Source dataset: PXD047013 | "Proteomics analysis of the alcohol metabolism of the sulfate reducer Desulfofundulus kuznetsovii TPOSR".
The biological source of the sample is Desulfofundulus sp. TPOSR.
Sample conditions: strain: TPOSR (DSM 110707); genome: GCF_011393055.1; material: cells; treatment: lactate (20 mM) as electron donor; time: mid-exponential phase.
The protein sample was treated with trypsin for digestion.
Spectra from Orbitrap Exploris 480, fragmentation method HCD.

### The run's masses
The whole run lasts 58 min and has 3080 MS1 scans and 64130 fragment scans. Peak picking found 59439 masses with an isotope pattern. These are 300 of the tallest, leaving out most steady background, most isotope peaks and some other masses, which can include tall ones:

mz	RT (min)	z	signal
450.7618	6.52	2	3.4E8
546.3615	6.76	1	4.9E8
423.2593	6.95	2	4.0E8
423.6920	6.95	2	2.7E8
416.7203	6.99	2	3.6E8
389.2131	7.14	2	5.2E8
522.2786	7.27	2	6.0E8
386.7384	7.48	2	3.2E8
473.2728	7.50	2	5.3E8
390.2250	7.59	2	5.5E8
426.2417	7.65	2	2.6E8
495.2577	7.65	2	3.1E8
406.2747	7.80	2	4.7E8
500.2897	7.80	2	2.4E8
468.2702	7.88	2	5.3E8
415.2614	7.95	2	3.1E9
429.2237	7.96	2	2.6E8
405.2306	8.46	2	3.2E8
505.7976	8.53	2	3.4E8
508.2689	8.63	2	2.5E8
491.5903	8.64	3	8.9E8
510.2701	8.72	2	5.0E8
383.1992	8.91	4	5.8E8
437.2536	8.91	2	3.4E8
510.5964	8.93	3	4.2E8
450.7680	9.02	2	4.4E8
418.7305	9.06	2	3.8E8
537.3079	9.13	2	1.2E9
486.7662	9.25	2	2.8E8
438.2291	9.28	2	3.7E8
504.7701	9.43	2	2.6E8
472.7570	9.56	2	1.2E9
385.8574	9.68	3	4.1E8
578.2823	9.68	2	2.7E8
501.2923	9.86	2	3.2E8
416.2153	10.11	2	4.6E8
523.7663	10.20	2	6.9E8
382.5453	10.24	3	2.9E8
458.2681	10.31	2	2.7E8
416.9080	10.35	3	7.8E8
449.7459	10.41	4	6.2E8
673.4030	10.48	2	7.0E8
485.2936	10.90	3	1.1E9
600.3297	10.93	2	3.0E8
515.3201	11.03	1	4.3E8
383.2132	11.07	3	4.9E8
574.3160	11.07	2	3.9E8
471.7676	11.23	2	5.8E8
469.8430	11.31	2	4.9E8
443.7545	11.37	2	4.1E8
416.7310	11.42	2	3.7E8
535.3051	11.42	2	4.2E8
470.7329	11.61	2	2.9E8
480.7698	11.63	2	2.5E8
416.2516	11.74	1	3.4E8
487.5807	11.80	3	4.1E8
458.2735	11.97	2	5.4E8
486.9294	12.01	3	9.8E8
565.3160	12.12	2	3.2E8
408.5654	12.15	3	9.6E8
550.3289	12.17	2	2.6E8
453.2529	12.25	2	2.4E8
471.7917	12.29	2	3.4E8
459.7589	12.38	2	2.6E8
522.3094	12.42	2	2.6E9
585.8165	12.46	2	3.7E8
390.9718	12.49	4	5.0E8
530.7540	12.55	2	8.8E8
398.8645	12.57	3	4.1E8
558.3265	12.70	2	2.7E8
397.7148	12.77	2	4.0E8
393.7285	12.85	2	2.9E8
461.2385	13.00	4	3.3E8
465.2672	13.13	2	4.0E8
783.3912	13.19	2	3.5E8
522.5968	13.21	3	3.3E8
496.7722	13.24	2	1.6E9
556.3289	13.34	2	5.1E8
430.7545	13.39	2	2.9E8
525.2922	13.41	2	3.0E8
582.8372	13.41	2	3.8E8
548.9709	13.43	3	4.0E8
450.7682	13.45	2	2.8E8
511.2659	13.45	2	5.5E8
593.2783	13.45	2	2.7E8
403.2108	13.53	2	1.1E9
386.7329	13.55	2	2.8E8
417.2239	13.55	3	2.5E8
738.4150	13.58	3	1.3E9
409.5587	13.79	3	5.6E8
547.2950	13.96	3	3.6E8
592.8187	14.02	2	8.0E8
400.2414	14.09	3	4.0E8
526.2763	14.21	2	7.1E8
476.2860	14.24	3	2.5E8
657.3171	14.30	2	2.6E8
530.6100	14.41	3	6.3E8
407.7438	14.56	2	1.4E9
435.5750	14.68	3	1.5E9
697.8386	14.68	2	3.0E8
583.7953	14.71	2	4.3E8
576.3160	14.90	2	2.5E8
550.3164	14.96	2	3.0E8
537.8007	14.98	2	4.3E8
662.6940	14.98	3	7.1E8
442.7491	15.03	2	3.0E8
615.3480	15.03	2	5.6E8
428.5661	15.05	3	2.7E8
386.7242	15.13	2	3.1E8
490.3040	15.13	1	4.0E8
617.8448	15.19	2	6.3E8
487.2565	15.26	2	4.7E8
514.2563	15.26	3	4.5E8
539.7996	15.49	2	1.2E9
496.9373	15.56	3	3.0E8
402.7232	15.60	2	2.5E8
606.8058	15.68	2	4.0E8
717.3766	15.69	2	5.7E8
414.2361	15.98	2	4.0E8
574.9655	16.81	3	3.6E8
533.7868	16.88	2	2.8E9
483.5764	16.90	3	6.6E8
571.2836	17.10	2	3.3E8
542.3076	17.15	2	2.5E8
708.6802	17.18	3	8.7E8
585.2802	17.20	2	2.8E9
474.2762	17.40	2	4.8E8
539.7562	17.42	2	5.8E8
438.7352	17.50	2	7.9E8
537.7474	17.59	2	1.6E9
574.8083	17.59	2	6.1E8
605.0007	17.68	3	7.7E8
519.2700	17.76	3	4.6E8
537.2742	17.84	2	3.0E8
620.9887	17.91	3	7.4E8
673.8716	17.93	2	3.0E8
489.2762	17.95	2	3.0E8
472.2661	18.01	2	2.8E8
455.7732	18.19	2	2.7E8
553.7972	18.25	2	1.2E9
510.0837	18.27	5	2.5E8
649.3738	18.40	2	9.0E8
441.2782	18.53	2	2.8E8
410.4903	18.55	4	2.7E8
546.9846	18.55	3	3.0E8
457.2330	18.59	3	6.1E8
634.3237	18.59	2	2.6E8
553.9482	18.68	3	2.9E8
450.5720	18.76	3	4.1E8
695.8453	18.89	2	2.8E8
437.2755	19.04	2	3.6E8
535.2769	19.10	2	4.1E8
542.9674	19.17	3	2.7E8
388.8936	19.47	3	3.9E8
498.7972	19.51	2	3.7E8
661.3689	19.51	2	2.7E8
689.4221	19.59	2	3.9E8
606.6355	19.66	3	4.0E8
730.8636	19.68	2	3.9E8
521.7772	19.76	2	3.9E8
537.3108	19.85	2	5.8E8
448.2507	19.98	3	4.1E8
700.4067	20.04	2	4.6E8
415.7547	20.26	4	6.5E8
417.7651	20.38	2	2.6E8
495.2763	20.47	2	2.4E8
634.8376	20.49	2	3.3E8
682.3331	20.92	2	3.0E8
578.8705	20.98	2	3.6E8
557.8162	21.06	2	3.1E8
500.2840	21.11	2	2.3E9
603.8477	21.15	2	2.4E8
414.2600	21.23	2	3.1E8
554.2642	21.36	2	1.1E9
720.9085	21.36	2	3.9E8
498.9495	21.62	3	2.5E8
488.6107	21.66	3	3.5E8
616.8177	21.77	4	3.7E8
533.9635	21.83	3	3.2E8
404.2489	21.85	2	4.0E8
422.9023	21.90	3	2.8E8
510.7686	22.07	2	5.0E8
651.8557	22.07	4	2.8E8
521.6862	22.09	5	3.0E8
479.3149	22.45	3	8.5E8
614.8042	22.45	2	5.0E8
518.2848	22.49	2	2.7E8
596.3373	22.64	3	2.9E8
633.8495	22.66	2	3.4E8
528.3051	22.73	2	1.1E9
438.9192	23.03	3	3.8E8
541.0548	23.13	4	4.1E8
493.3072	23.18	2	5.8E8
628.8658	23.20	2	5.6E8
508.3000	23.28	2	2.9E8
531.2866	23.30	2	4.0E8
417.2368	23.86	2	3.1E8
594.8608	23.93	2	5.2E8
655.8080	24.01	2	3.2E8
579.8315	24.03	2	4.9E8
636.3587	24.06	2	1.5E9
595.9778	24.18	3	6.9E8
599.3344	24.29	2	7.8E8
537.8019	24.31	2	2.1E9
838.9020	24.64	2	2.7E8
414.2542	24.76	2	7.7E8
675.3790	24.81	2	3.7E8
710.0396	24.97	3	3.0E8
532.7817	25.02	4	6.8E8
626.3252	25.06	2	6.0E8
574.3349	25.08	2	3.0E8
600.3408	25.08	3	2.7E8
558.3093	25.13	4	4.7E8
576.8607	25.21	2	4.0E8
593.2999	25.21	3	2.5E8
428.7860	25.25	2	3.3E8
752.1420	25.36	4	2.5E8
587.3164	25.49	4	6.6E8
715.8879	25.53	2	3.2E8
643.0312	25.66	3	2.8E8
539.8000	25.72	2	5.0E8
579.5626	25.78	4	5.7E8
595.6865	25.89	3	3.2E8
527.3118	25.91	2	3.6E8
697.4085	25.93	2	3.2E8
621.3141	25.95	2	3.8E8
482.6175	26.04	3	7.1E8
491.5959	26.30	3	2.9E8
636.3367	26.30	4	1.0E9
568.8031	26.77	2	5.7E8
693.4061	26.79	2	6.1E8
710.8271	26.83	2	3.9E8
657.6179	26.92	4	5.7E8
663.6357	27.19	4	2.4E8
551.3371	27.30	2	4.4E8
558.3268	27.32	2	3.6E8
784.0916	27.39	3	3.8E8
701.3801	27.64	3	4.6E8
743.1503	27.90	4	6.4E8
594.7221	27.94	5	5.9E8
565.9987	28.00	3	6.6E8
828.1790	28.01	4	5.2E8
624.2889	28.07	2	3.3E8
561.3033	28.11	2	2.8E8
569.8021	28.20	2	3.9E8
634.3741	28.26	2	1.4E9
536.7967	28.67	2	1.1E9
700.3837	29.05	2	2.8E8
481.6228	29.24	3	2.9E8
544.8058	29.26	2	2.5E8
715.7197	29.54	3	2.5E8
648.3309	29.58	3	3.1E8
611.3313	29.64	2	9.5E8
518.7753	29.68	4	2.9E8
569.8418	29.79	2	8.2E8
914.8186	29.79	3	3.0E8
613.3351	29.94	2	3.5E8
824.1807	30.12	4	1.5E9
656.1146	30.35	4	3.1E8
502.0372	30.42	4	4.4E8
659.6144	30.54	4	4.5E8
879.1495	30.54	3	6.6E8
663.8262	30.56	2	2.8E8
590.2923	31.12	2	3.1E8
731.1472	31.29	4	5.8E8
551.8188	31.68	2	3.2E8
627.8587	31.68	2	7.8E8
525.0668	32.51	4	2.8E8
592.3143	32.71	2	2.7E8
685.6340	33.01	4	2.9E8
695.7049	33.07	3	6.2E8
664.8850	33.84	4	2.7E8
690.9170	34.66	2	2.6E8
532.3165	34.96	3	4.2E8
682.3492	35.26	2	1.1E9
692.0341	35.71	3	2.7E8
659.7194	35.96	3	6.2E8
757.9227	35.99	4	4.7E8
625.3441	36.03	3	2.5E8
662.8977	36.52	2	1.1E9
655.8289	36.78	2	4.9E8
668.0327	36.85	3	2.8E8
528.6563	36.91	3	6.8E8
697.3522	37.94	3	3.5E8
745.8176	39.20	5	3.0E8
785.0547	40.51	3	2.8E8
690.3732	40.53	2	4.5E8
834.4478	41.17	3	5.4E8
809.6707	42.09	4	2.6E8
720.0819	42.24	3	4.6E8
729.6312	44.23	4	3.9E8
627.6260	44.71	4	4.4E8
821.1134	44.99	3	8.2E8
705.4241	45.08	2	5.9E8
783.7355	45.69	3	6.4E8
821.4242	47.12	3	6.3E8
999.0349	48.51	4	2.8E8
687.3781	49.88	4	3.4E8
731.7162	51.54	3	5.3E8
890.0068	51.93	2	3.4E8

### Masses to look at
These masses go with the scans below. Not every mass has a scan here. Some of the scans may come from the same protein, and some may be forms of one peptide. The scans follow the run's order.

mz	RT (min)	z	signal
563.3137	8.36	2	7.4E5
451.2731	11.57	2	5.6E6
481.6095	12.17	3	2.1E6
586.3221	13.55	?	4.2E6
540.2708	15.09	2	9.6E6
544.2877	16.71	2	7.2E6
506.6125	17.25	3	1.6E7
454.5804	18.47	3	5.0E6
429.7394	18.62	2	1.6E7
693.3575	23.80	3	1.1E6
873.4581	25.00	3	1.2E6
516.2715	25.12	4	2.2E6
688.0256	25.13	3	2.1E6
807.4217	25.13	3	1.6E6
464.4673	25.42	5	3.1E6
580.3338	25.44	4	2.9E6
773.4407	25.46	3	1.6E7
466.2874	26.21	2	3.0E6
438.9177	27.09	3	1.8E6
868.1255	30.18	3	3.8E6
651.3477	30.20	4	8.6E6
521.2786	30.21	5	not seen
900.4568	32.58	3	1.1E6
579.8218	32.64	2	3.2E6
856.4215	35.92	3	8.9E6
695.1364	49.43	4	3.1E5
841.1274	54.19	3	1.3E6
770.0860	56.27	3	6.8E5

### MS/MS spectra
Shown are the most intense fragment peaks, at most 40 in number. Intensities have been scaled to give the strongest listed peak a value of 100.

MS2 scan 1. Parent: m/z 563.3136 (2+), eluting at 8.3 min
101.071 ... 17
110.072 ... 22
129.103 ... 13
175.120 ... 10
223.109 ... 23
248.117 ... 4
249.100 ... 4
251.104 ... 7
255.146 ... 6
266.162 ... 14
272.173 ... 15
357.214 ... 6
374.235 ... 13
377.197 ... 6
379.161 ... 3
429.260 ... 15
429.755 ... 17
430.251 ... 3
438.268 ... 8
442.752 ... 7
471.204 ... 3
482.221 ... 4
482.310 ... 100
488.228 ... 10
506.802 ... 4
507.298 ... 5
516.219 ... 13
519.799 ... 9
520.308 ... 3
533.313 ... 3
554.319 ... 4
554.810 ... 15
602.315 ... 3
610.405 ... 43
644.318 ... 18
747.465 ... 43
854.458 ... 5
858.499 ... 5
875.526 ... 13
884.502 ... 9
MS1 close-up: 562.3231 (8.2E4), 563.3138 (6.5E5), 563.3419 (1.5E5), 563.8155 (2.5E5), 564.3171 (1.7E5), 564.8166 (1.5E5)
Proposed peptide: SYQHKPIPR
Confidence: high
Source protein: TldD protein (SAMN02745219_01738, A0A1M6GHM3, Desulfofundulus thermosubterraneus)
Annotated peaks:
101.071  Imm-Q
110.072  Imm-H
175.120  y1
223.109  a2
251.104  b2
255.146  y2-NH3
266.162  int(HK)
272.173  y2
374.235  y6^2
379.161  b3
429.755  y7-NH3^2
438.268  y7^2
482.310  y4
488.228  a4
516.219  b4
519.799  y8^2
610.405  y5
644.318  b5
747.465  y6
854.458  b7
858.499  y7-NH3
875.526  y7

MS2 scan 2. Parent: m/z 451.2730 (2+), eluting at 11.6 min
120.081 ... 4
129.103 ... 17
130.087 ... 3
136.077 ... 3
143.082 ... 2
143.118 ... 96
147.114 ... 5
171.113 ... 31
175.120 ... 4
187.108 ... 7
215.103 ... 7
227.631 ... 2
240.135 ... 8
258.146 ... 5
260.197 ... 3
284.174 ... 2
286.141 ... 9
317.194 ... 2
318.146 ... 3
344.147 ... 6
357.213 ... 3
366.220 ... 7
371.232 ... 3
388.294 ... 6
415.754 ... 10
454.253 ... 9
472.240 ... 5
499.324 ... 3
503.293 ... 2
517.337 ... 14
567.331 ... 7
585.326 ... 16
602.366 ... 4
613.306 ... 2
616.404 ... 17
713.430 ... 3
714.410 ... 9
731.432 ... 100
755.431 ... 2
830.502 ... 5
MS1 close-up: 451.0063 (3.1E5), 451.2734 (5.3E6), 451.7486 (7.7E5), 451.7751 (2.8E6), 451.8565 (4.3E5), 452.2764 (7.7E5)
Proposed peptide: AVDVEKIK
Confidence: high
Source protein: TldD protein (SAMN02745219_01738, A0A1M6GHM3, Desulfofundulus thermosubterraneus)
Annotated peaks:
129.103  y1-H2O
130.087  y1-NH3
143.118  a2
147.114  y1
171.113  b2
187.108  int(VD-CO)
215.103  int(VD)
258.146  a3
260.197  y2
286.141  b3
344.147  int(DVE)
357.213  y6-H2O^2
366.220  y6^2
371.232  int(EKI)
388.294  y3
415.754  y7^2
472.240  int(DVEK)
499.324  y4-H2O
517.337  y4
616.404  y5
714.410  y6-NH3
731.432  y6
755.431  b7
830.502  y7

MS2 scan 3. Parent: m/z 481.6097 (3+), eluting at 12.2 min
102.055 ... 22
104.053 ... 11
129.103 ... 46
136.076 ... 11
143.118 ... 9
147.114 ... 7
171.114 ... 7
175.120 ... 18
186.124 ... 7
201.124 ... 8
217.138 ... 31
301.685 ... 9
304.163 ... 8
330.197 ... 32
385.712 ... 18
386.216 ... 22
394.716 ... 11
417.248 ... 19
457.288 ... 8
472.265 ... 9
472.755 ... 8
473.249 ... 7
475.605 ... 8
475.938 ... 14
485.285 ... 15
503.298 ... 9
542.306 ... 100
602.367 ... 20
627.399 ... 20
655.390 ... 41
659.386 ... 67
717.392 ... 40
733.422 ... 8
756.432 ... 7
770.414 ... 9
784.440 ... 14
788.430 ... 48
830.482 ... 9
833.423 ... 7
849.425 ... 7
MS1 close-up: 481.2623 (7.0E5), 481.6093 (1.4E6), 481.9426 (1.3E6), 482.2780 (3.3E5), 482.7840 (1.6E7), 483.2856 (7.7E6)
Proposed peptide: RATGVGLEGGKIER
Confidence: high
Source protein: TldD protein (SAMN02745219_01738, A0A1M6GHM3, Desulfofundulus thermosubterraneus)
Annotated peaks:
102.055  Imm-E
143.118  int(GL-CO)
171.114  int(GL)
175.120  y1
186.124  int(GK)
301.685  y5^2
304.163  y2
330.197  y6^2
385.712  y7-H2O^2
386.216  b4
394.716  y7^2
417.248  y3
457.288  a5
475.605  p-H2O^3
475.938  p-NH3^3
485.285  b5
542.306  b6
602.367  y5
627.399  a7
655.390  b7
659.386  y6
770.414  y7-H2O
784.440  b8
788.430  y7

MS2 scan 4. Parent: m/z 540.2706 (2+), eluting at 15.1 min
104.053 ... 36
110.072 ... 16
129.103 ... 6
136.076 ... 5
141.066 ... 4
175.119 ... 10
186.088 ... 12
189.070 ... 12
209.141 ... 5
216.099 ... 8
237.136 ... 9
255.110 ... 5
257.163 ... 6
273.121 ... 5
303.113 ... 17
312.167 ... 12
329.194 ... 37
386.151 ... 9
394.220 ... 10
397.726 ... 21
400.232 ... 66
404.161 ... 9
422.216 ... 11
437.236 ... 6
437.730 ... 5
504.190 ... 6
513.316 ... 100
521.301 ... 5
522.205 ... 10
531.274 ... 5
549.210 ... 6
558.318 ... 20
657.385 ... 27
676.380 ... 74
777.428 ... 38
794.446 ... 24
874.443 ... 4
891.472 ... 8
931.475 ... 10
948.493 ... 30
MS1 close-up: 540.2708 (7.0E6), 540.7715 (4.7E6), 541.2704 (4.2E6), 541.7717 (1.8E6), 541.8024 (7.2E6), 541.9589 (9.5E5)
Proposed peptide: MGNTYIAPGR
Confidence: high
Source protein: TldD protein (SAMN02745219_01738, A0A1M6GHM3, Desulfofundulus thermosubterraneus)
Annotated peaks:
104.053  Imm-M
136.076  Imm-Y
175.119  y1
189.070  b2
216.099  int(NT)
255.110  int(GNT-H2O)
257.163  y5^2
273.121  int(GNT)
303.113  b3
312.167  y3-NH3
329.194  y3
386.151  b4-H2O
400.232  y4
404.161  b4
437.236  y8-H2O^2
437.730  y8-NH3^2
513.316  y5
549.210  b5-H2O
676.380  y6
777.428  y7
874.443  y8-NH3
891.472  y8
931.475  y9-NH3
948.493  y9

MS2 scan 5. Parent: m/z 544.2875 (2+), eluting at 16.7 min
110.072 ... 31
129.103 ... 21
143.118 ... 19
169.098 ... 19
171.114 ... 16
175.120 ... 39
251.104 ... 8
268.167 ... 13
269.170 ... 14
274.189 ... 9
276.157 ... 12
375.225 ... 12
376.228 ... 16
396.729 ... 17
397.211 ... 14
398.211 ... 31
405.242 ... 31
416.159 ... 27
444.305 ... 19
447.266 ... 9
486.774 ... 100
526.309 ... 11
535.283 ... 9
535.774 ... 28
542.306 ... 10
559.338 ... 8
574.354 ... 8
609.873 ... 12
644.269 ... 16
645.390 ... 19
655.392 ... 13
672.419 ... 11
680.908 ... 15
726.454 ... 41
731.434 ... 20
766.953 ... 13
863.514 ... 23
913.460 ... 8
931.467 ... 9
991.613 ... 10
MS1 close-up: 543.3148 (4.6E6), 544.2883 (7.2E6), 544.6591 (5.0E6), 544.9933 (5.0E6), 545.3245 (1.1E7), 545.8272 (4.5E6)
Proposed peptide: DYHLDLRR
Confidence: high
Source protein: TldD protein (SAMN02745219_01738, A0A1M6GHM3, Desulfofundulus thermosubterraneus)
Annotated peaks:
110.072  Imm-H
175.120  y1
251.104  a2
396.729  y6-NH3^2
405.242  y6^2
416.159  b3
444.305  y3
486.774  y7^2
535.283  p-H2O^2
535.774  p-NH3^2
542.306  y4-NH3
559.338  y4
644.269  b5
655.392  y5-NH3
672.419  y5
913.460  b7

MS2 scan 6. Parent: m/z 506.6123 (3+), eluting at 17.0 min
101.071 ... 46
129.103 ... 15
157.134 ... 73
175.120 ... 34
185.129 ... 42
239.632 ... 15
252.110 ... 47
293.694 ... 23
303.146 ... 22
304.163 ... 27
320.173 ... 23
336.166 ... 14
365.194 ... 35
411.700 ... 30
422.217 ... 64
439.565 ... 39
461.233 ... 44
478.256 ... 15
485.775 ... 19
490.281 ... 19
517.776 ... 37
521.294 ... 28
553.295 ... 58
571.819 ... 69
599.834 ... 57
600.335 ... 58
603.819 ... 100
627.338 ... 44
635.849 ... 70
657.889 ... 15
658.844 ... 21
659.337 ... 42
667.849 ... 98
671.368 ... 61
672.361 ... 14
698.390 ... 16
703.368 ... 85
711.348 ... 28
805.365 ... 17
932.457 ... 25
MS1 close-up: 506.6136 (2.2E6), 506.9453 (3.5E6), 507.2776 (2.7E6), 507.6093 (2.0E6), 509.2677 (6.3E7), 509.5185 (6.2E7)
Proposed peptide: YRPESVAEIAARR
Confidence: fairly high
Source protein: TldD protein (SAMN02745219_01738, A0A1M6GHM3, Desulfofundulus thermosubterraneus)
Annotated peaks:
175.120  y1
293.694  y5^2
303.146  b2-NH3
320.173  b2
599.834  y11^2
600.335  y11^2 iso1
672.361  b12^2
932.457  b8

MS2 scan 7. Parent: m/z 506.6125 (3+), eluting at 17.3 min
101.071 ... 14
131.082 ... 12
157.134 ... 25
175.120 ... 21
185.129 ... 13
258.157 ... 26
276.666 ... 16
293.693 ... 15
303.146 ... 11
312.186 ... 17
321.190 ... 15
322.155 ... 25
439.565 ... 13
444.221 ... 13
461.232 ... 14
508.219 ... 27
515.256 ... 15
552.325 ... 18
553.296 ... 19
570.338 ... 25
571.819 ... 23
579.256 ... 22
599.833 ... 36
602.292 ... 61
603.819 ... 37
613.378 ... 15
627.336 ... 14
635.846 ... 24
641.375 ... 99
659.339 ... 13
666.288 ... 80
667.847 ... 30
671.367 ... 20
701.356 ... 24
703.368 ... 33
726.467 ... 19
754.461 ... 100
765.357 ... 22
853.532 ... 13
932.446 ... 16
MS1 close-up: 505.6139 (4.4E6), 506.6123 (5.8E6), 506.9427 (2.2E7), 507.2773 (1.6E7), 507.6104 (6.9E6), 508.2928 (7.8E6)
The same precursor as scan 6 and at about the same time. The peaks in common include scan 6's b8, y1, y5^2 and y11^2.
Proposed peptide: YRPESVAEIAARR
Confidence: fairly high
Source protein: TldD protein (SAMN02745219_01738, A0A1M6GHM3, Desulfofundulus thermosubterraneus)
Annotated peaks:
175.120  y1
293.693  y5^2
303.146  b2-NH3
599.833  y11^2
932.446  b8

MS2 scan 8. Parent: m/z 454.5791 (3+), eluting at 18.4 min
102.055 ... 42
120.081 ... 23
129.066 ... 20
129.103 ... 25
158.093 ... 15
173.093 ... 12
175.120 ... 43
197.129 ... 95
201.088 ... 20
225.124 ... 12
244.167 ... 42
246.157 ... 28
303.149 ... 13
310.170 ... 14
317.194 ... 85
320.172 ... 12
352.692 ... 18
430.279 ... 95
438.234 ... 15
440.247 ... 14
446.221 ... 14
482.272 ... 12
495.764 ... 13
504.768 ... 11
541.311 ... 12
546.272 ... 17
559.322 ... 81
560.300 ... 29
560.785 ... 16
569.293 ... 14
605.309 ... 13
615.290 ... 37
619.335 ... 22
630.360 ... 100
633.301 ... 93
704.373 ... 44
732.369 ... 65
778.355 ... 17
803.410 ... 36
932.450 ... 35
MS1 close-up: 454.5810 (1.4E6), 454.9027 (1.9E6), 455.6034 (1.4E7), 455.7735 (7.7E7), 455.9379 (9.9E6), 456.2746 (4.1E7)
Against scan 6, the neutral mass is about 156.10 Da lighter. Recurring here: scan 6's b2, b8 and y1.
Proposed peptide: YRPESVAEIAAR
Confidence: high
Source protein: TldD protein (SAMN02745219_01738, A0A1M6GHM3, Desulfofundulus thermosubterraneus)
Annotated peaks:
102.055  Imm-E
158.093  y1-NH3
173.093  int(AE-CO)
175.120  y1
201.088  int(AE)
246.157  y2
303.149  b2-NH3
317.194  y3
320.172  b2
430.279  y4
541.311  y5-H2O
546.272  b4
559.322  y5
605.309  a5
615.290  b5-H2O
630.360  y6
633.301  b5
704.373  a6
732.369  b6
803.410  b7
932.450  b8

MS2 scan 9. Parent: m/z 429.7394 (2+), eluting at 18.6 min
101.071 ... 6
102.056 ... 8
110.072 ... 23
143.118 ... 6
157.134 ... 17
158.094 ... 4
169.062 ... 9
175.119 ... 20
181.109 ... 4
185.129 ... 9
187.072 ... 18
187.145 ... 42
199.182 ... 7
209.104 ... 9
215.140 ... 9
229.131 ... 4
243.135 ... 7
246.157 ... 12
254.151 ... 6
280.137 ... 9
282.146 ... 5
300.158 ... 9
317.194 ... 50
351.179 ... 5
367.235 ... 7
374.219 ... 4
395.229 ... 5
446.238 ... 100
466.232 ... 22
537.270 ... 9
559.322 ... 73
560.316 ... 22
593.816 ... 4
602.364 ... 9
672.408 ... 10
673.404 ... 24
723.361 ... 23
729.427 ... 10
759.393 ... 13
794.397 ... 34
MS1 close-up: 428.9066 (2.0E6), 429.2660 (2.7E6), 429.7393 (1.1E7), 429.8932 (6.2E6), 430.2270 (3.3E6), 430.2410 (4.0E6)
Proposed peptide: EGLLEAAR
Confidence: high
Source protein: TldD protein (SAMN02745219_01738, A0A1M6GHM3, Desulfofundulus thermosubterraneus)
Annotated peaks:
102.056  a1
158.094  y1-NH3
169.062  b2-H2O
175.119  y1
187.072  b2
215.140  int(LE-CO)
229.131  y2-NH3
243.135  int(LE)
246.157  y2
282.146  b3-H2O
300.158  b3
317.194  y3
395.229  b4-H2O
446.238  y4
559.322  y5
672.408  y6
729.427  y7

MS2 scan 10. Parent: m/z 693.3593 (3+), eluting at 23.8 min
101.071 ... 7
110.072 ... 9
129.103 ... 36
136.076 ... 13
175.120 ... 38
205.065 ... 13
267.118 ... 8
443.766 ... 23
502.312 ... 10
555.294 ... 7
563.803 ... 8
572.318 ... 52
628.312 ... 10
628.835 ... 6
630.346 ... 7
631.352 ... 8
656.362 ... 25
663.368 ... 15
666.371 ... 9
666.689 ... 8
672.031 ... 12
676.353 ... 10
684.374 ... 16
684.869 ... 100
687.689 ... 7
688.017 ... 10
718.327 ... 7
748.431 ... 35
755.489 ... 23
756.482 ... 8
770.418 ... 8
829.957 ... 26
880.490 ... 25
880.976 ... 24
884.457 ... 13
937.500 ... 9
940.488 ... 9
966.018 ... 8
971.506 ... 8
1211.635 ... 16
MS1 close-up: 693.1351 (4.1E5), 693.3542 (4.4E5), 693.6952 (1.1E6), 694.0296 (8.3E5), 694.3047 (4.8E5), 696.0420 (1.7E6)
Proposed peptide: M[Oxidation]GNTYIAPGRMDPEKIIR
Confidence: fairly high
Source protein: TldD protein (SAMN02745219_01738, A0A1M6GHM3, Desulfofundulus thermosubterraneus)
Annotated peaks:
136.076  Imm-Y
175.120  y1
205.065  b2
656.362  y11^2
687.689  p-NH3^3
748.431  y13^2
755.489  y6
829.957  y14^2
880.490  y15^2
937.500  y16^2
966.018  y17^2

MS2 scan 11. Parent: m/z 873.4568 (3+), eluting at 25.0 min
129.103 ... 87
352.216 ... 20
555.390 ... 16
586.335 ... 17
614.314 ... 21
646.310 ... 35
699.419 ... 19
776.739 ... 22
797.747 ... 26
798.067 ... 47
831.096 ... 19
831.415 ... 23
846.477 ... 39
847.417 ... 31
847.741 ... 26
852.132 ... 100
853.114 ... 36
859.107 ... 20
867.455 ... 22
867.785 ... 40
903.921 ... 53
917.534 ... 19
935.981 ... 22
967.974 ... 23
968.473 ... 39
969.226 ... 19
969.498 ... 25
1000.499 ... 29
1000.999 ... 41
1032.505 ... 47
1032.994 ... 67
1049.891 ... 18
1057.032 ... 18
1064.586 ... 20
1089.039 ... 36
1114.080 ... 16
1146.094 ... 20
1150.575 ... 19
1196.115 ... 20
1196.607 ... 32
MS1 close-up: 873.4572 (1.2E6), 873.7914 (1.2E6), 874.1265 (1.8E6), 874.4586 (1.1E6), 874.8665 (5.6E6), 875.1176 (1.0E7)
Proposed peptide: KVTLIEKGELTDYM[Oxidation]YDRLTASR
Confidence: fairly high
Source protein: TldD protein (SAMN02745219_01738, A0A1M6GHM3, Desulfofundulus thermosubterraneus)
Annotated peaks:
352.216  y6^2
555.390  b5
614.314  y10-CH4SO^2
646.310  y10^2
852.132  p-CH4SO^3
867.455  p-H2O^3
867.785  p-NH3^3
903.921  y15^2
935.981  y16-CH4SO^2
967.974  y16^2
968.473  y16^2 iso1
1000.499  y17-CH4SO^2
1000.999  y17-CH4SO^2 iso1
1032.505  y17^2
1057.032  y18-CH4SO^2
1089.039  y18^2
1196.115  y20^2
1196.607  y20^2 iso1

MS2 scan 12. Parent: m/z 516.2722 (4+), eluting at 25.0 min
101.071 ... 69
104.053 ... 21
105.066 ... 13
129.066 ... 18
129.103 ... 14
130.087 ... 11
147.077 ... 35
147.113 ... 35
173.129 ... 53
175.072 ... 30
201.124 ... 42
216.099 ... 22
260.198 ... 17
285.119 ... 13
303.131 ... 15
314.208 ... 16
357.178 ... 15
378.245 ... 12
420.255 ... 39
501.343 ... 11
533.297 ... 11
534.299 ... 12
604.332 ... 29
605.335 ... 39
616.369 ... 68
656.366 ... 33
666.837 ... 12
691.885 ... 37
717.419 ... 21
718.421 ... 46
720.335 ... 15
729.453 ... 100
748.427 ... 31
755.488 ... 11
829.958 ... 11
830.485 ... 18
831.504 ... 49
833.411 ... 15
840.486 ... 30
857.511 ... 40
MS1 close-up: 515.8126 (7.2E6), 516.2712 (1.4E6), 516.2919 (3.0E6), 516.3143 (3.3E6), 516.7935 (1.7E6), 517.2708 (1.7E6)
Compared with scan 10, the neutral mass is about 16.00 Da lighter. Recurring here: scan 10's y11^2, y13^2 and y14^2.
Proposed peptide: MGNTYIAPGRMDPEKIIR
Confidence: fairly high
Source protein: TldD protein (SAMN02745219_01738, A0A1M6GHM3, Desulfofundulus thermosubterraneus)
Annotated peaks:
104.053  Imm-M
378.245  y6^2
656.366  y11^2
691.885  y12^2
748.427  y13^2
829.958  y14^2
Looks chimeric with: SLLLAGEVTK/2 at m/z 515.81, with y1 147.113, b2 201.124, b3 314.208, y5 533.297, y6 604.332, y7 717.419

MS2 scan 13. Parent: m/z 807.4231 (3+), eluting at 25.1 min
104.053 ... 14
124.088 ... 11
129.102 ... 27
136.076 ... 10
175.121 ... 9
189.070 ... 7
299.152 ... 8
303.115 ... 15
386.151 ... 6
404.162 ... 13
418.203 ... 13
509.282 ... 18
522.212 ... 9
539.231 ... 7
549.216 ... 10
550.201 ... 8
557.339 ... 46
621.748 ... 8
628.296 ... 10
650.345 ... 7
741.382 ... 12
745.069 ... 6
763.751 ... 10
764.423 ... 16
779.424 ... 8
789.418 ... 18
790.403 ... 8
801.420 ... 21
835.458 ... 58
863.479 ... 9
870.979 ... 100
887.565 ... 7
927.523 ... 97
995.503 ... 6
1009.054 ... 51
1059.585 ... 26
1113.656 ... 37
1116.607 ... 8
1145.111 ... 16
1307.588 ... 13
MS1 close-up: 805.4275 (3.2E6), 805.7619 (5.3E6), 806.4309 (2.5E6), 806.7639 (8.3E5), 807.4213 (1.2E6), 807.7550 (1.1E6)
Compared with scan 12, this peptide measures about 358.19 Da heavier. Moved by the same mass, divided by the ion's charge: scan 12's y6^2 to 557.339 (y9^2 here), y11^2 to 835.458 (y14^2 here), y12^2 to 870.979 (y15^2 here), y13^2 to 927.523 (y16^2 here), y14^2 to 1009.054 (y17^2 here).
Proposed peptide: MGNTYIAPGRMDPEKIIRETK
Confidence: fairly high
Source protein: TldD protein (SAMN02745219_01738, A0A1M6GHM3, Desulfofundulus thermosubterraneus)
Annotated peaks:
104.053  Imm-M
129.102  y1-H2O
136.076  Imm-Y
189.070  b2
303.115  b3
386.151  b4-H2O
404.162  b4
549.216  b5-H2O
550.201  b5-NH3
557.339  y9^2
801.420  p-H2O^3
835.458  y14^2
870.979  y15^2
887.565  y7
927.523  y16^2
1009.054  y17^2
1059.585  y18^2
1113.656  y9
1116.607  y19^2
1145.111  y20^2
1307.588  b12

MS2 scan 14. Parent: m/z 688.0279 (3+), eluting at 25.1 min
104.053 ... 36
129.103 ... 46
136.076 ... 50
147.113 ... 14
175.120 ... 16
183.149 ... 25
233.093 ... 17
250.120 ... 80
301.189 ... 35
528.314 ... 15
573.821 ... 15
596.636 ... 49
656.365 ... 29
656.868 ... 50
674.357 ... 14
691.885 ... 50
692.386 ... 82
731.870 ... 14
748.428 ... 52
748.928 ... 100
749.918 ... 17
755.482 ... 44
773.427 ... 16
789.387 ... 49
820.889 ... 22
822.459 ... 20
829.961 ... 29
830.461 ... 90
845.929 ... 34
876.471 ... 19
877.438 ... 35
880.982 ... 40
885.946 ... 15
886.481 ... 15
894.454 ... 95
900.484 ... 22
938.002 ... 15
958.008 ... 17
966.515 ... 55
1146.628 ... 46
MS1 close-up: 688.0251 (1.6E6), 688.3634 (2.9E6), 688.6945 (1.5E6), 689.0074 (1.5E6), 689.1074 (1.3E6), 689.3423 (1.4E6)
Same neutral mass as scan 12, in a different charge state and at about the same time. The peaks in common include that scan's y11^2, y12^2, y13^2 and y14^2.
Proposed peptide: MGNTYIAPGRMDPEKIIR
Confidence: fairly high
Source protein: TldD protein (SAMN02745219_01738, A0A1M6GHM3, Desulfofundulus thermosubterraneus)
Annotated peaks:
104.053  Imm-M
136.076  Imm-Y
175.120  y1
656.365  y11^2
691.885  y12^2
692.386  y12^2 iso1
748.428  y13^2
755.482  y6
829.961  y14^2

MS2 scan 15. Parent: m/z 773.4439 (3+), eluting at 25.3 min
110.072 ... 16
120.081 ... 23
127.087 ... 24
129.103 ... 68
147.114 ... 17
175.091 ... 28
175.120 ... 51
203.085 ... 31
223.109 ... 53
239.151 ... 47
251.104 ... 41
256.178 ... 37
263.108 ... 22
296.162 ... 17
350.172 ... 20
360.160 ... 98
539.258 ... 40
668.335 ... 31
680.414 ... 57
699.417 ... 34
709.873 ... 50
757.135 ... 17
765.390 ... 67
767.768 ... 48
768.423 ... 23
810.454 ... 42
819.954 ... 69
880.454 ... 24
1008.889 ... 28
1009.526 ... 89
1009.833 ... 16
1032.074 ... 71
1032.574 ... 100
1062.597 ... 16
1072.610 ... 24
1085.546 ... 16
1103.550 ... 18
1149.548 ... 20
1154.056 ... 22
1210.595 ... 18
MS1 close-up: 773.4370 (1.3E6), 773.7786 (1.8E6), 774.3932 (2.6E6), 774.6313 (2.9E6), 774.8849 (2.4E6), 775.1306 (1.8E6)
Proposed peptide: VRPLVDFPVVERPDAVKPER
Confidence: low
Source protein: TldD protein (SAMN02745219_01738, A0A1M6GHM3, Desulfofundulus thermosubterraneus), if the peptide is right
Annotated peaks:
120.081  Imm-F
175.120  y1
239.151  b2-NH3
256.178  b2
680.414  b6
699.417  y6
767.768  p-NH3^3
810.454  b14^2
819.954  y14^2
1032.074  y18^2
1032.574  y18^2 iso1
1072.610  b19^2

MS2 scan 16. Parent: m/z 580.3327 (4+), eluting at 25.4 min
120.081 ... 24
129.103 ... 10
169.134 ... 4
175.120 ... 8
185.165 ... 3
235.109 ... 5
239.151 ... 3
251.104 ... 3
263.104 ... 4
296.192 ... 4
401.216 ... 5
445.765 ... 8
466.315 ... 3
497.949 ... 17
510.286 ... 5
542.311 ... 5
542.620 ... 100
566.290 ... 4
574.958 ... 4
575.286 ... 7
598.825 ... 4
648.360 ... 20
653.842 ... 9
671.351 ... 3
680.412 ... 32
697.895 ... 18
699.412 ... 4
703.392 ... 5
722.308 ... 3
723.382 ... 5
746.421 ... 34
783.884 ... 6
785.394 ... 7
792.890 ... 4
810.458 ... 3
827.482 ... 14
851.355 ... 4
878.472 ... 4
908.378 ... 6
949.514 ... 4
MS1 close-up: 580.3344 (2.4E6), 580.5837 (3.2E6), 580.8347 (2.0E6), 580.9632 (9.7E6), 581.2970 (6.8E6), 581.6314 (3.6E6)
Proposed peptide: VRPLVDFPVVERPDAVKPER
Confidence: fairly high
Source protein: TldD protein (SAMN02745219_01738, A0A1M6GHM3, Desulfofundulus thermosubterraneus)
Annotated peaks:
120.081  Imm-F
175.120  y1
235.109  int(DF-CO)
239.151  b2-NH3
263.104  int(DF)
401.216  y3
466.315  b4
497.949  y13^3
598.825  y10^2
648.360  y11^2
680.412  b6
697.895  y12^2
699.412  y6
746.421  y13^2
810.458  b14^2
827.482  b7

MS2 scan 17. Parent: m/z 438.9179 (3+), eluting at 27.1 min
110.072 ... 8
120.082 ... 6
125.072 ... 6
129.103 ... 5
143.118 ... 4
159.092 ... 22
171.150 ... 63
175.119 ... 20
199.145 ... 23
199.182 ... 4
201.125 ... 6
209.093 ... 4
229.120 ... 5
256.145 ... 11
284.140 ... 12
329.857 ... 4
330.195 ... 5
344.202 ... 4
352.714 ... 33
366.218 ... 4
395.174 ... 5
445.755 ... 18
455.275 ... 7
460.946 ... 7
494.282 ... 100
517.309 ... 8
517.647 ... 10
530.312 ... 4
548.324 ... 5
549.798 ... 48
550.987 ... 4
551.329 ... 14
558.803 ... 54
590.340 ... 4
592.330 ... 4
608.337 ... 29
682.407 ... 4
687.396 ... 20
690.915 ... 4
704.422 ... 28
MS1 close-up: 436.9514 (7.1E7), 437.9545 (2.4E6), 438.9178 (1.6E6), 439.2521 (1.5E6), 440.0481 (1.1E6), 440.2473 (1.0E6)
Proposed peptide: VVEPWPLYRR
Confidence: high
Source protein: aminodeoxychorismate synthase (pabB, A0A6N7ITS7, Desulfofundulus thermobenzoicus)
Annotated peaks:
159.092  Imm-W
171.150  a2
175.119  y1
199.145  b2
201.125  int(VE-CO)
229.120  int(VE)
256.145  int(PW-CO)
284.140  int(PW)
329.857  y7^3
344.202  y5-NH3^2
352.714  y5^2
445.755  y6^2
494.282  y3
530.312  int(PLYR)
549.798  y8-H2O^2
558.803  y8^2
590.340  y4-NH3
608.337  y9^2
687.396  y5-NH3
704.422  y5

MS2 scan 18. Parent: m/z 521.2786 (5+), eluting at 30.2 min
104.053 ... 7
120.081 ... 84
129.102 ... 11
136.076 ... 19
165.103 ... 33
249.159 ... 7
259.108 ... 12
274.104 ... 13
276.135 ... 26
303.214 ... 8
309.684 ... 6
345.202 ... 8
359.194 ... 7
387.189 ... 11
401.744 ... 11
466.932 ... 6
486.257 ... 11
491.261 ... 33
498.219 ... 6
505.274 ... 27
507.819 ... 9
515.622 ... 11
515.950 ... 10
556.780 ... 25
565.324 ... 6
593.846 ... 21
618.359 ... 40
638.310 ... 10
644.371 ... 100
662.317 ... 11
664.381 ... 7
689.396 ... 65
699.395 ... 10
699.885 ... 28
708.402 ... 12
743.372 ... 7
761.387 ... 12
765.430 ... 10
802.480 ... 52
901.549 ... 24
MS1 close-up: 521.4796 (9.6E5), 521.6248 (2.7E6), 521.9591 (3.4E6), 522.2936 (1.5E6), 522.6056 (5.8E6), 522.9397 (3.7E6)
Proposed peptide: KVTLIEKGELTDYMYDRLTASR
Confidence: low
Source protein: TldD protein (SAMN02745219_01738, A0A1M6GHM3, Desulfofundulus thermosubterraneus), if the peptide is right
Annotated peaks:
104.053  Imm-M
136.076  Imm-Y
491.261  y8^2
556.780  y9^2
638.310  y10^2
664.381  b12^2

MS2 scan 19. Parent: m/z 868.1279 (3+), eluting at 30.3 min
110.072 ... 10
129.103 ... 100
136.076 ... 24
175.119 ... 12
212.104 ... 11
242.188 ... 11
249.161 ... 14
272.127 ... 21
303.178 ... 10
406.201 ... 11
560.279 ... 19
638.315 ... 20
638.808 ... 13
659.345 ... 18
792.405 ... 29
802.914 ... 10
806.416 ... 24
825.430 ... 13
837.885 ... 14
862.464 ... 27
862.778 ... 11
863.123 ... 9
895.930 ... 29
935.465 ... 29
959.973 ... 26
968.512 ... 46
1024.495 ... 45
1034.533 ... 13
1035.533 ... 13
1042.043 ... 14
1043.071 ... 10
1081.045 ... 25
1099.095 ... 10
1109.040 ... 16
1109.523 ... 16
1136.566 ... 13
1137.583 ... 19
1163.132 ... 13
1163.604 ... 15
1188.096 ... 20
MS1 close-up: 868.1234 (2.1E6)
Relative to scan 11, this peptide measures about 15.99 Da lighter. Shifted by that mass, divided by the ion's charge: scan 11's y10^2 to 638.315, y15^2 to 895.930, y16^2 to 959.973, y17^2 to 1024.495, y18^2 to 1081.045.
Proposed peptide: KVTLIEKGELTDYMYDRLTASR
Confidence: fairly high
Source protein: TldD protein (SAMN02745219_01738, A0A1M6GHM3, Desulfofundulus thermosubterraneus)
Annotated peaks:
136.076  Imm-Y
175.119  y1
638.315  y10^2
792.405  y20^3
802.914  b14-NH3^2
825.430  y21^3
862.464  p-NH3^3
895.930  y15^2
959.973  y16^2
1024.495  y17^2
1081.045  y18^2
1137.583  y19^2
1188.096  y20^2

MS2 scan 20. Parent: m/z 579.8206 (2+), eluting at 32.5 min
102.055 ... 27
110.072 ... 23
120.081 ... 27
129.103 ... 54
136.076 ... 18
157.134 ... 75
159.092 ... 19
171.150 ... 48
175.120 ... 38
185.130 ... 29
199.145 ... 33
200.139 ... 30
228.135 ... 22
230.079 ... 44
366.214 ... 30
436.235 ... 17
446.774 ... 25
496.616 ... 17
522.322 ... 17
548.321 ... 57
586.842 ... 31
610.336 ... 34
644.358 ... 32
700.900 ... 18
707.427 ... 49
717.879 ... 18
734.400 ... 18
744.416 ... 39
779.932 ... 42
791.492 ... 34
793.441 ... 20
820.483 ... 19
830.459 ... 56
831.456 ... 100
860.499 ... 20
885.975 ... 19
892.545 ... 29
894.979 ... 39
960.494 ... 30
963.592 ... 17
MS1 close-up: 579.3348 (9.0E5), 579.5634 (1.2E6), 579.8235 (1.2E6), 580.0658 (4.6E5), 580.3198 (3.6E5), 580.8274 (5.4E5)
Against scan 17, the neutral mass is about 156.11 Da lighter. Recurring here: scan 17's b2 and y1. Moved by the same mass: scan 17's y5 to 548.321 (y4 here).
Proposed peptide: VVEPWPLYR
Confidence: high
Source protein: aminodeoxychorismate synthase (pabB, A0A6N7ITS7, Desulfofundulus thermobenzoicus)
Annotated peaks:
102.055  Imm-E
136.076  Imm-Y
159.092  Imm-W
171.150  a2
175.120  y1
199.145  b2
548.321  y4
734.400  y5
831.456  y6
960.494  y7

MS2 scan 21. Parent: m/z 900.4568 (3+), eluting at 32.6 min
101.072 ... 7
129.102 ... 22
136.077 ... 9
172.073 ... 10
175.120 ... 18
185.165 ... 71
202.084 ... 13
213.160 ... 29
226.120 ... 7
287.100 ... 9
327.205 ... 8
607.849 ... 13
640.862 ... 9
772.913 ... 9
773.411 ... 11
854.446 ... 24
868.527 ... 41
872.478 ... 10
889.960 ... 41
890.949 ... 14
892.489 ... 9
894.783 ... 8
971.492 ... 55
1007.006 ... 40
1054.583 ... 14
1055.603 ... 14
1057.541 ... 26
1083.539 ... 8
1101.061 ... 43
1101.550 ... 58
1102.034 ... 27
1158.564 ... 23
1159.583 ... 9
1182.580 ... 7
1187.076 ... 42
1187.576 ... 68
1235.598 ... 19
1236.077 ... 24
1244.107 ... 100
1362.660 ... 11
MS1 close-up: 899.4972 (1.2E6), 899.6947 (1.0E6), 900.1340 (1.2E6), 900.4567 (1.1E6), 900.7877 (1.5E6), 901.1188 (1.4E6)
Proposed peptide: VINGDSTAYAYTNDLSREGLLEAAR
Confidence: fairly high
Source protein: TldD protein (SAMN02745219_01738, A0A1M6GHM3, Desulfofundulus thermosubterraneus)
Annotated peaks:
136.077  Imm-Y
172.073  int(NG)
175.120  y1
185.165  a2
213.160  b2
287.100  int(NGD)
327.205  b3
607.849  y11^2
772.913  y14^2
773.411  y14^2 iso1
854.446  y15^2
889.960  y16^2
894.783  p-NH3^3
971.492  y17^2
1007.006  y18^2
1057.541  y19^2
1101.061  y20^2
1158.564  y21^2
1187.076  y22^2
1187.576  y22^2 iso1
1235.598  y23-NH3^2
1244.107  y23^2

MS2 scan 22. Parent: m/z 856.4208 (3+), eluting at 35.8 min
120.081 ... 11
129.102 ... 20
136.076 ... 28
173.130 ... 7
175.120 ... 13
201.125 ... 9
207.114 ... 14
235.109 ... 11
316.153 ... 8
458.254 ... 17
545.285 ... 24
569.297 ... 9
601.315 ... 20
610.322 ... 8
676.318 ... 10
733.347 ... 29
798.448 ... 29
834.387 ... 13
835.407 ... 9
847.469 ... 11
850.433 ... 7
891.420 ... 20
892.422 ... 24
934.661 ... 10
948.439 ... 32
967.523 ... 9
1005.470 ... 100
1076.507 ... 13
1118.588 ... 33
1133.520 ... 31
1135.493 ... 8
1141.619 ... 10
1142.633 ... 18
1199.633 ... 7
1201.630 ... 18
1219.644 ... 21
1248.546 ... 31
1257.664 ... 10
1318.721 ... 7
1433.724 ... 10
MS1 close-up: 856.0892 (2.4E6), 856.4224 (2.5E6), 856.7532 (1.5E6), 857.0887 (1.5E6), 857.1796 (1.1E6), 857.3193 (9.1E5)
Proposed peptide: unknown

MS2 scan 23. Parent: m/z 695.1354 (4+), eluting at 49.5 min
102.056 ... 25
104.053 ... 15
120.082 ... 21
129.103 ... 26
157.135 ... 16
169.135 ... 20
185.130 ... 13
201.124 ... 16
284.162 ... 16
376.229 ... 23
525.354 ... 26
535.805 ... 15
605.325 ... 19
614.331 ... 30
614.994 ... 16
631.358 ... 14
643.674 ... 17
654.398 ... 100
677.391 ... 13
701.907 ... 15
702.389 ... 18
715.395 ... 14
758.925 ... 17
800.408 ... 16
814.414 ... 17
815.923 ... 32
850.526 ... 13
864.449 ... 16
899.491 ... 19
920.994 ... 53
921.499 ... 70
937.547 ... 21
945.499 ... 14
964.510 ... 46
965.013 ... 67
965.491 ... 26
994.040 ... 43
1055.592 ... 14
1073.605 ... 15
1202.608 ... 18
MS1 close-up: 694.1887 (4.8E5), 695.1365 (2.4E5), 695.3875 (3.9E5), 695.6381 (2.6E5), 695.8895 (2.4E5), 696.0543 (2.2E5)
Proposed peptide: GRVVLEPVSPLDSLLEELEAEARQK
Confidence: fairly high
Source protein: Looped-hinge helix DNA binding domain-containing protein, AbrB family (SAMN02745219_02088, A0A1M6HR69, Desulfofundulus thermosubterraneus)
Annotated peaks:
102.056  Imm-E
129.103  y1-H2O
201.124  int(SL)
284.162  int(PVS)
376.229  b7^2
525.354  b5
614.331  y16^3
631.358  y5
654.398  b6
702.389  y6
814.414  y7-NH3
815.923  y14^2
850.526  b8
920.994  y16^2
921.499  y16^2 iso1
937.547  b9
964.510  y17^2
965.013  y17^2 iso1
1202.608  y10

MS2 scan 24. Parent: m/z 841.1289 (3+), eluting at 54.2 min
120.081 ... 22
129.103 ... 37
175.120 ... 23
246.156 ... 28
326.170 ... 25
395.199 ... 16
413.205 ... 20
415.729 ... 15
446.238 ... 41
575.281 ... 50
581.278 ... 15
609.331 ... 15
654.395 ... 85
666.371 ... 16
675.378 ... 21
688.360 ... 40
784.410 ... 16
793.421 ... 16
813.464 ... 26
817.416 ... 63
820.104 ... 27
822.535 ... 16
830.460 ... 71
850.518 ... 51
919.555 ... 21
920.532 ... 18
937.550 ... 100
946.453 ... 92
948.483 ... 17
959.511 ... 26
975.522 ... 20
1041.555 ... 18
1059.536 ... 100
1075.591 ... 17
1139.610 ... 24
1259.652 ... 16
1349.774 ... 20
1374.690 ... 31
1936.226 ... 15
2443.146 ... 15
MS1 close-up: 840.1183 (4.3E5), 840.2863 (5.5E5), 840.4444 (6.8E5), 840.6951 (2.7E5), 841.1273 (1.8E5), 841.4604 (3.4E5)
Compared with scan 23, the neutral mass is about 256.15 Da lighter. The peaks in common include scan 23's b6, b8 and b9. Shifted by that mass: scan 23's y6 to 446.238 (y4 here), y10 to 946.453 (y8 here).
Proposed peptide: GRVVLEPVSPLDSLLEELEAEAR
Confidence: high
Source protein: Looped-hinge helix DNA binding domain-containing protein, AbrB family (SAMN02745219_02088, A0A1M6HR69, Desulfofundulus thermosubterraneus)
Annotated peaks:
175.120  y1
246.156  y2
326.170  int(EPV)
413.205  int(EPVS)
446.238  y4
575.281  y5
609.331  int(PVSPLD)
654.395  b6
666.371  b13-H2O^2
675.378  b13^2
688.360  y6
817.416  y7
850.518  b8
920.532  b9-NH3
937.550  b9
946.453  y8
1059.536  y9
1259.652  y11
1374.690  y12

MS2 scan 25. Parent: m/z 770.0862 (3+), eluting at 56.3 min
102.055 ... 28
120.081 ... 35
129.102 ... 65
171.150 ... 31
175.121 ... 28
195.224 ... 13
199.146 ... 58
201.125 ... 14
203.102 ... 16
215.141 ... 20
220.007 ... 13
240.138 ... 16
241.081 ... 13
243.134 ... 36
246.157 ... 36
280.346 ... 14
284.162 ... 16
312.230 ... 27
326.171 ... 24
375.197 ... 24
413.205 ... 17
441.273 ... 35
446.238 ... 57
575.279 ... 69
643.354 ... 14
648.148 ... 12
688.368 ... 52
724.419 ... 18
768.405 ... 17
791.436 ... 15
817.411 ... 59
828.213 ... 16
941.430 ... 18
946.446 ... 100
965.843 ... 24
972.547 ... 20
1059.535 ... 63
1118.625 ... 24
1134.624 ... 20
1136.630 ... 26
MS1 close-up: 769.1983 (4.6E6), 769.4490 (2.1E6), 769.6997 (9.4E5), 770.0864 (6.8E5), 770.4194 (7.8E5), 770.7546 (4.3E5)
Against scan 24, the neutral mass is about 213.13 Da lighter. Shared peaks include that scan's y1, y2, y4, y5, y6, y7, y8 and y9. Moved by the same mass: that scan's b6 to 441.273 (b4 here), b9 to 724.419 (b7 here).
Proposed peptide: VVLEPVSPLDSLLEELEAEAR
Confidence: high
Source protein: Looped-hinge helix DNA binding domain-containing protein, AbrB family (SAMN02745219_02088, A0A1M6HR69, Desulfofundulus thermosubterraneus)
Annotated peaks:
102.055  Imm-E
171.150  a2
175.121  y1
199.146  b2
201.125  int(SL)
215.141  int(LE-CO)
243.134  int(LE)
246.157  y2
284.162  int(PVS)
312.230  b3
326.171  int(EPV)
375.197  y3
413.205  int(EPVS)
441.273  b4
446.238  y4
575.279  y5
688.368  y6
724.419  b7
817.411  y7
946.446  y8
1059.535  y9
1118.625  b11-H2O
1136.630  b11

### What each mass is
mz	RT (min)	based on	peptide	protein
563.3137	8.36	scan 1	SYQHKPIPR	TldD protein (A0A1M6GHM3)
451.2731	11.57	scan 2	AVDVEKIK	TldD protein (A0A1M6GHM3)
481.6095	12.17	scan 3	RATGVGLEGGKIER	TldD protein (A0A1M6GHM3)
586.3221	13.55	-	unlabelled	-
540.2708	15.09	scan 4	MGNTYIAPGR	TldD protein (A0A1M6GHM3)
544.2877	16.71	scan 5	DYHLDLRR	TldD protein (A0A1M6GHM3)
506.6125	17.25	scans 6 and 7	YRPESVAEIAARR	TldD protein (A0A1M6GHM3)
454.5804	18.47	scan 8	YRPESVAEIAAR	TldD protein (A0A1M6GHM3)
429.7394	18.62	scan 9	EGLLEAAR	TldD protein (A0A1M6GHM3)
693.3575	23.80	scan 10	M[Oxidation]GNTYIAPGRMDPEKIIR	TldD protein (A0A1M6GHM3)
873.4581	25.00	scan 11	KVTLIEKGELTDYM[Oxidation]YDRLTASR	TldD protein (A0A1M6GHM3)
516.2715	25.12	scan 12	MGNTYIAPGRMDPEKIIR	TldD protein (A0A1M6GHM3)
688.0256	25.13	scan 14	MGNTYIAPGRMDPEKIIR	TldD protein (A0A1M6GHM3)
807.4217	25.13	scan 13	MGNTYIAPGRMDPEKIIRETK	TldD protein (A0A1M6GHM3)
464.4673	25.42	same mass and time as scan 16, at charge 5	VRPLVDFPVVERPDAVKPER	TldD protein (A0A1M6GHM3)
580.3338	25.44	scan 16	VRPLVDFPVVERPDAVKPER	TldD protein (A0A1M6GHM3)
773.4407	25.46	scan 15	VRPLVDFPVVERPDAVKPER (uncertain)	TldD protein (A0A1M6GHM3), if the peptide is right
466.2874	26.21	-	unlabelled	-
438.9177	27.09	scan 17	VVEPWPLYRR	pabB
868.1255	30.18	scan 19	KVTLIEKGELTDYMYDRLTASR	TldD protein (A0A1M6GHM3)
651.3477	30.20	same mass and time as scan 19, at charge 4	KVTLIEKGELTDYMYDRLTASR	TldD protein (A0A1M6GHM3)
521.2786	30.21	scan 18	KVTLIEKGELTDYMYDRLTASR (uncertain)	TldD protein (A0A1M6GHM3), if the peptide is right
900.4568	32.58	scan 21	VINGDSTAYAYTNDLSREGLLEAAR	TldD protein (A0A1M6GHM3)
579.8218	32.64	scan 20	VVEPWPLYR	pabB
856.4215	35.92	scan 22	unlabelled	-
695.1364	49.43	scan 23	GRVVLEPVSPLDSLLEELEAEARQK	Looped-hinge helix DNA binding domain-containing protein, AbrB family (A0A1M6HR69)
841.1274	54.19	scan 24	GRVVLEPVSPLDSLLEELEAEAR	Looped-hinge helix DNA binding domain-containing protein, AbrB family (A0A1M6HR69)
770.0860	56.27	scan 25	VVLEPVSPLDSLLEELEAEAR	Looped-hinge helix DNA binding domain-containing protein, AbrB family (A0A1M6HR69)

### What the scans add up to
- Scans 1, 2, 3, 4, 5, 6, 7, 8, 9, 10, 11, 12, 13, 14, 16, 19 and 21: 13 peptides of TldD protein (SAMN02745219_01738, A0A1M6GHM3, Desulfofundulus thermosubterraneus). These scans cover residues 30-43, 56-80, 92-119, 133-140, 203-215, 302-323 and 336-365 of its 472 residues. Scans 15 and 18 may belong here too.
- Scans 17 and 20: 2 peptides of aminodeoxychorismate synthase (pabB, A0A6N7ITS7, Desulfofundulus thermobenzoicus). These scans cover residues 268-277 of its 521 residues.
- Scans 23, 24 and 25: 3 peptides of Looped-hinge helix DNA binding domain-containing protein, AbrB family (SAMN02745219_02088, A0A1M6HR69, Desulfofundulus thermosubterraneus). These scans cover residues 37-61 of its 88 residues.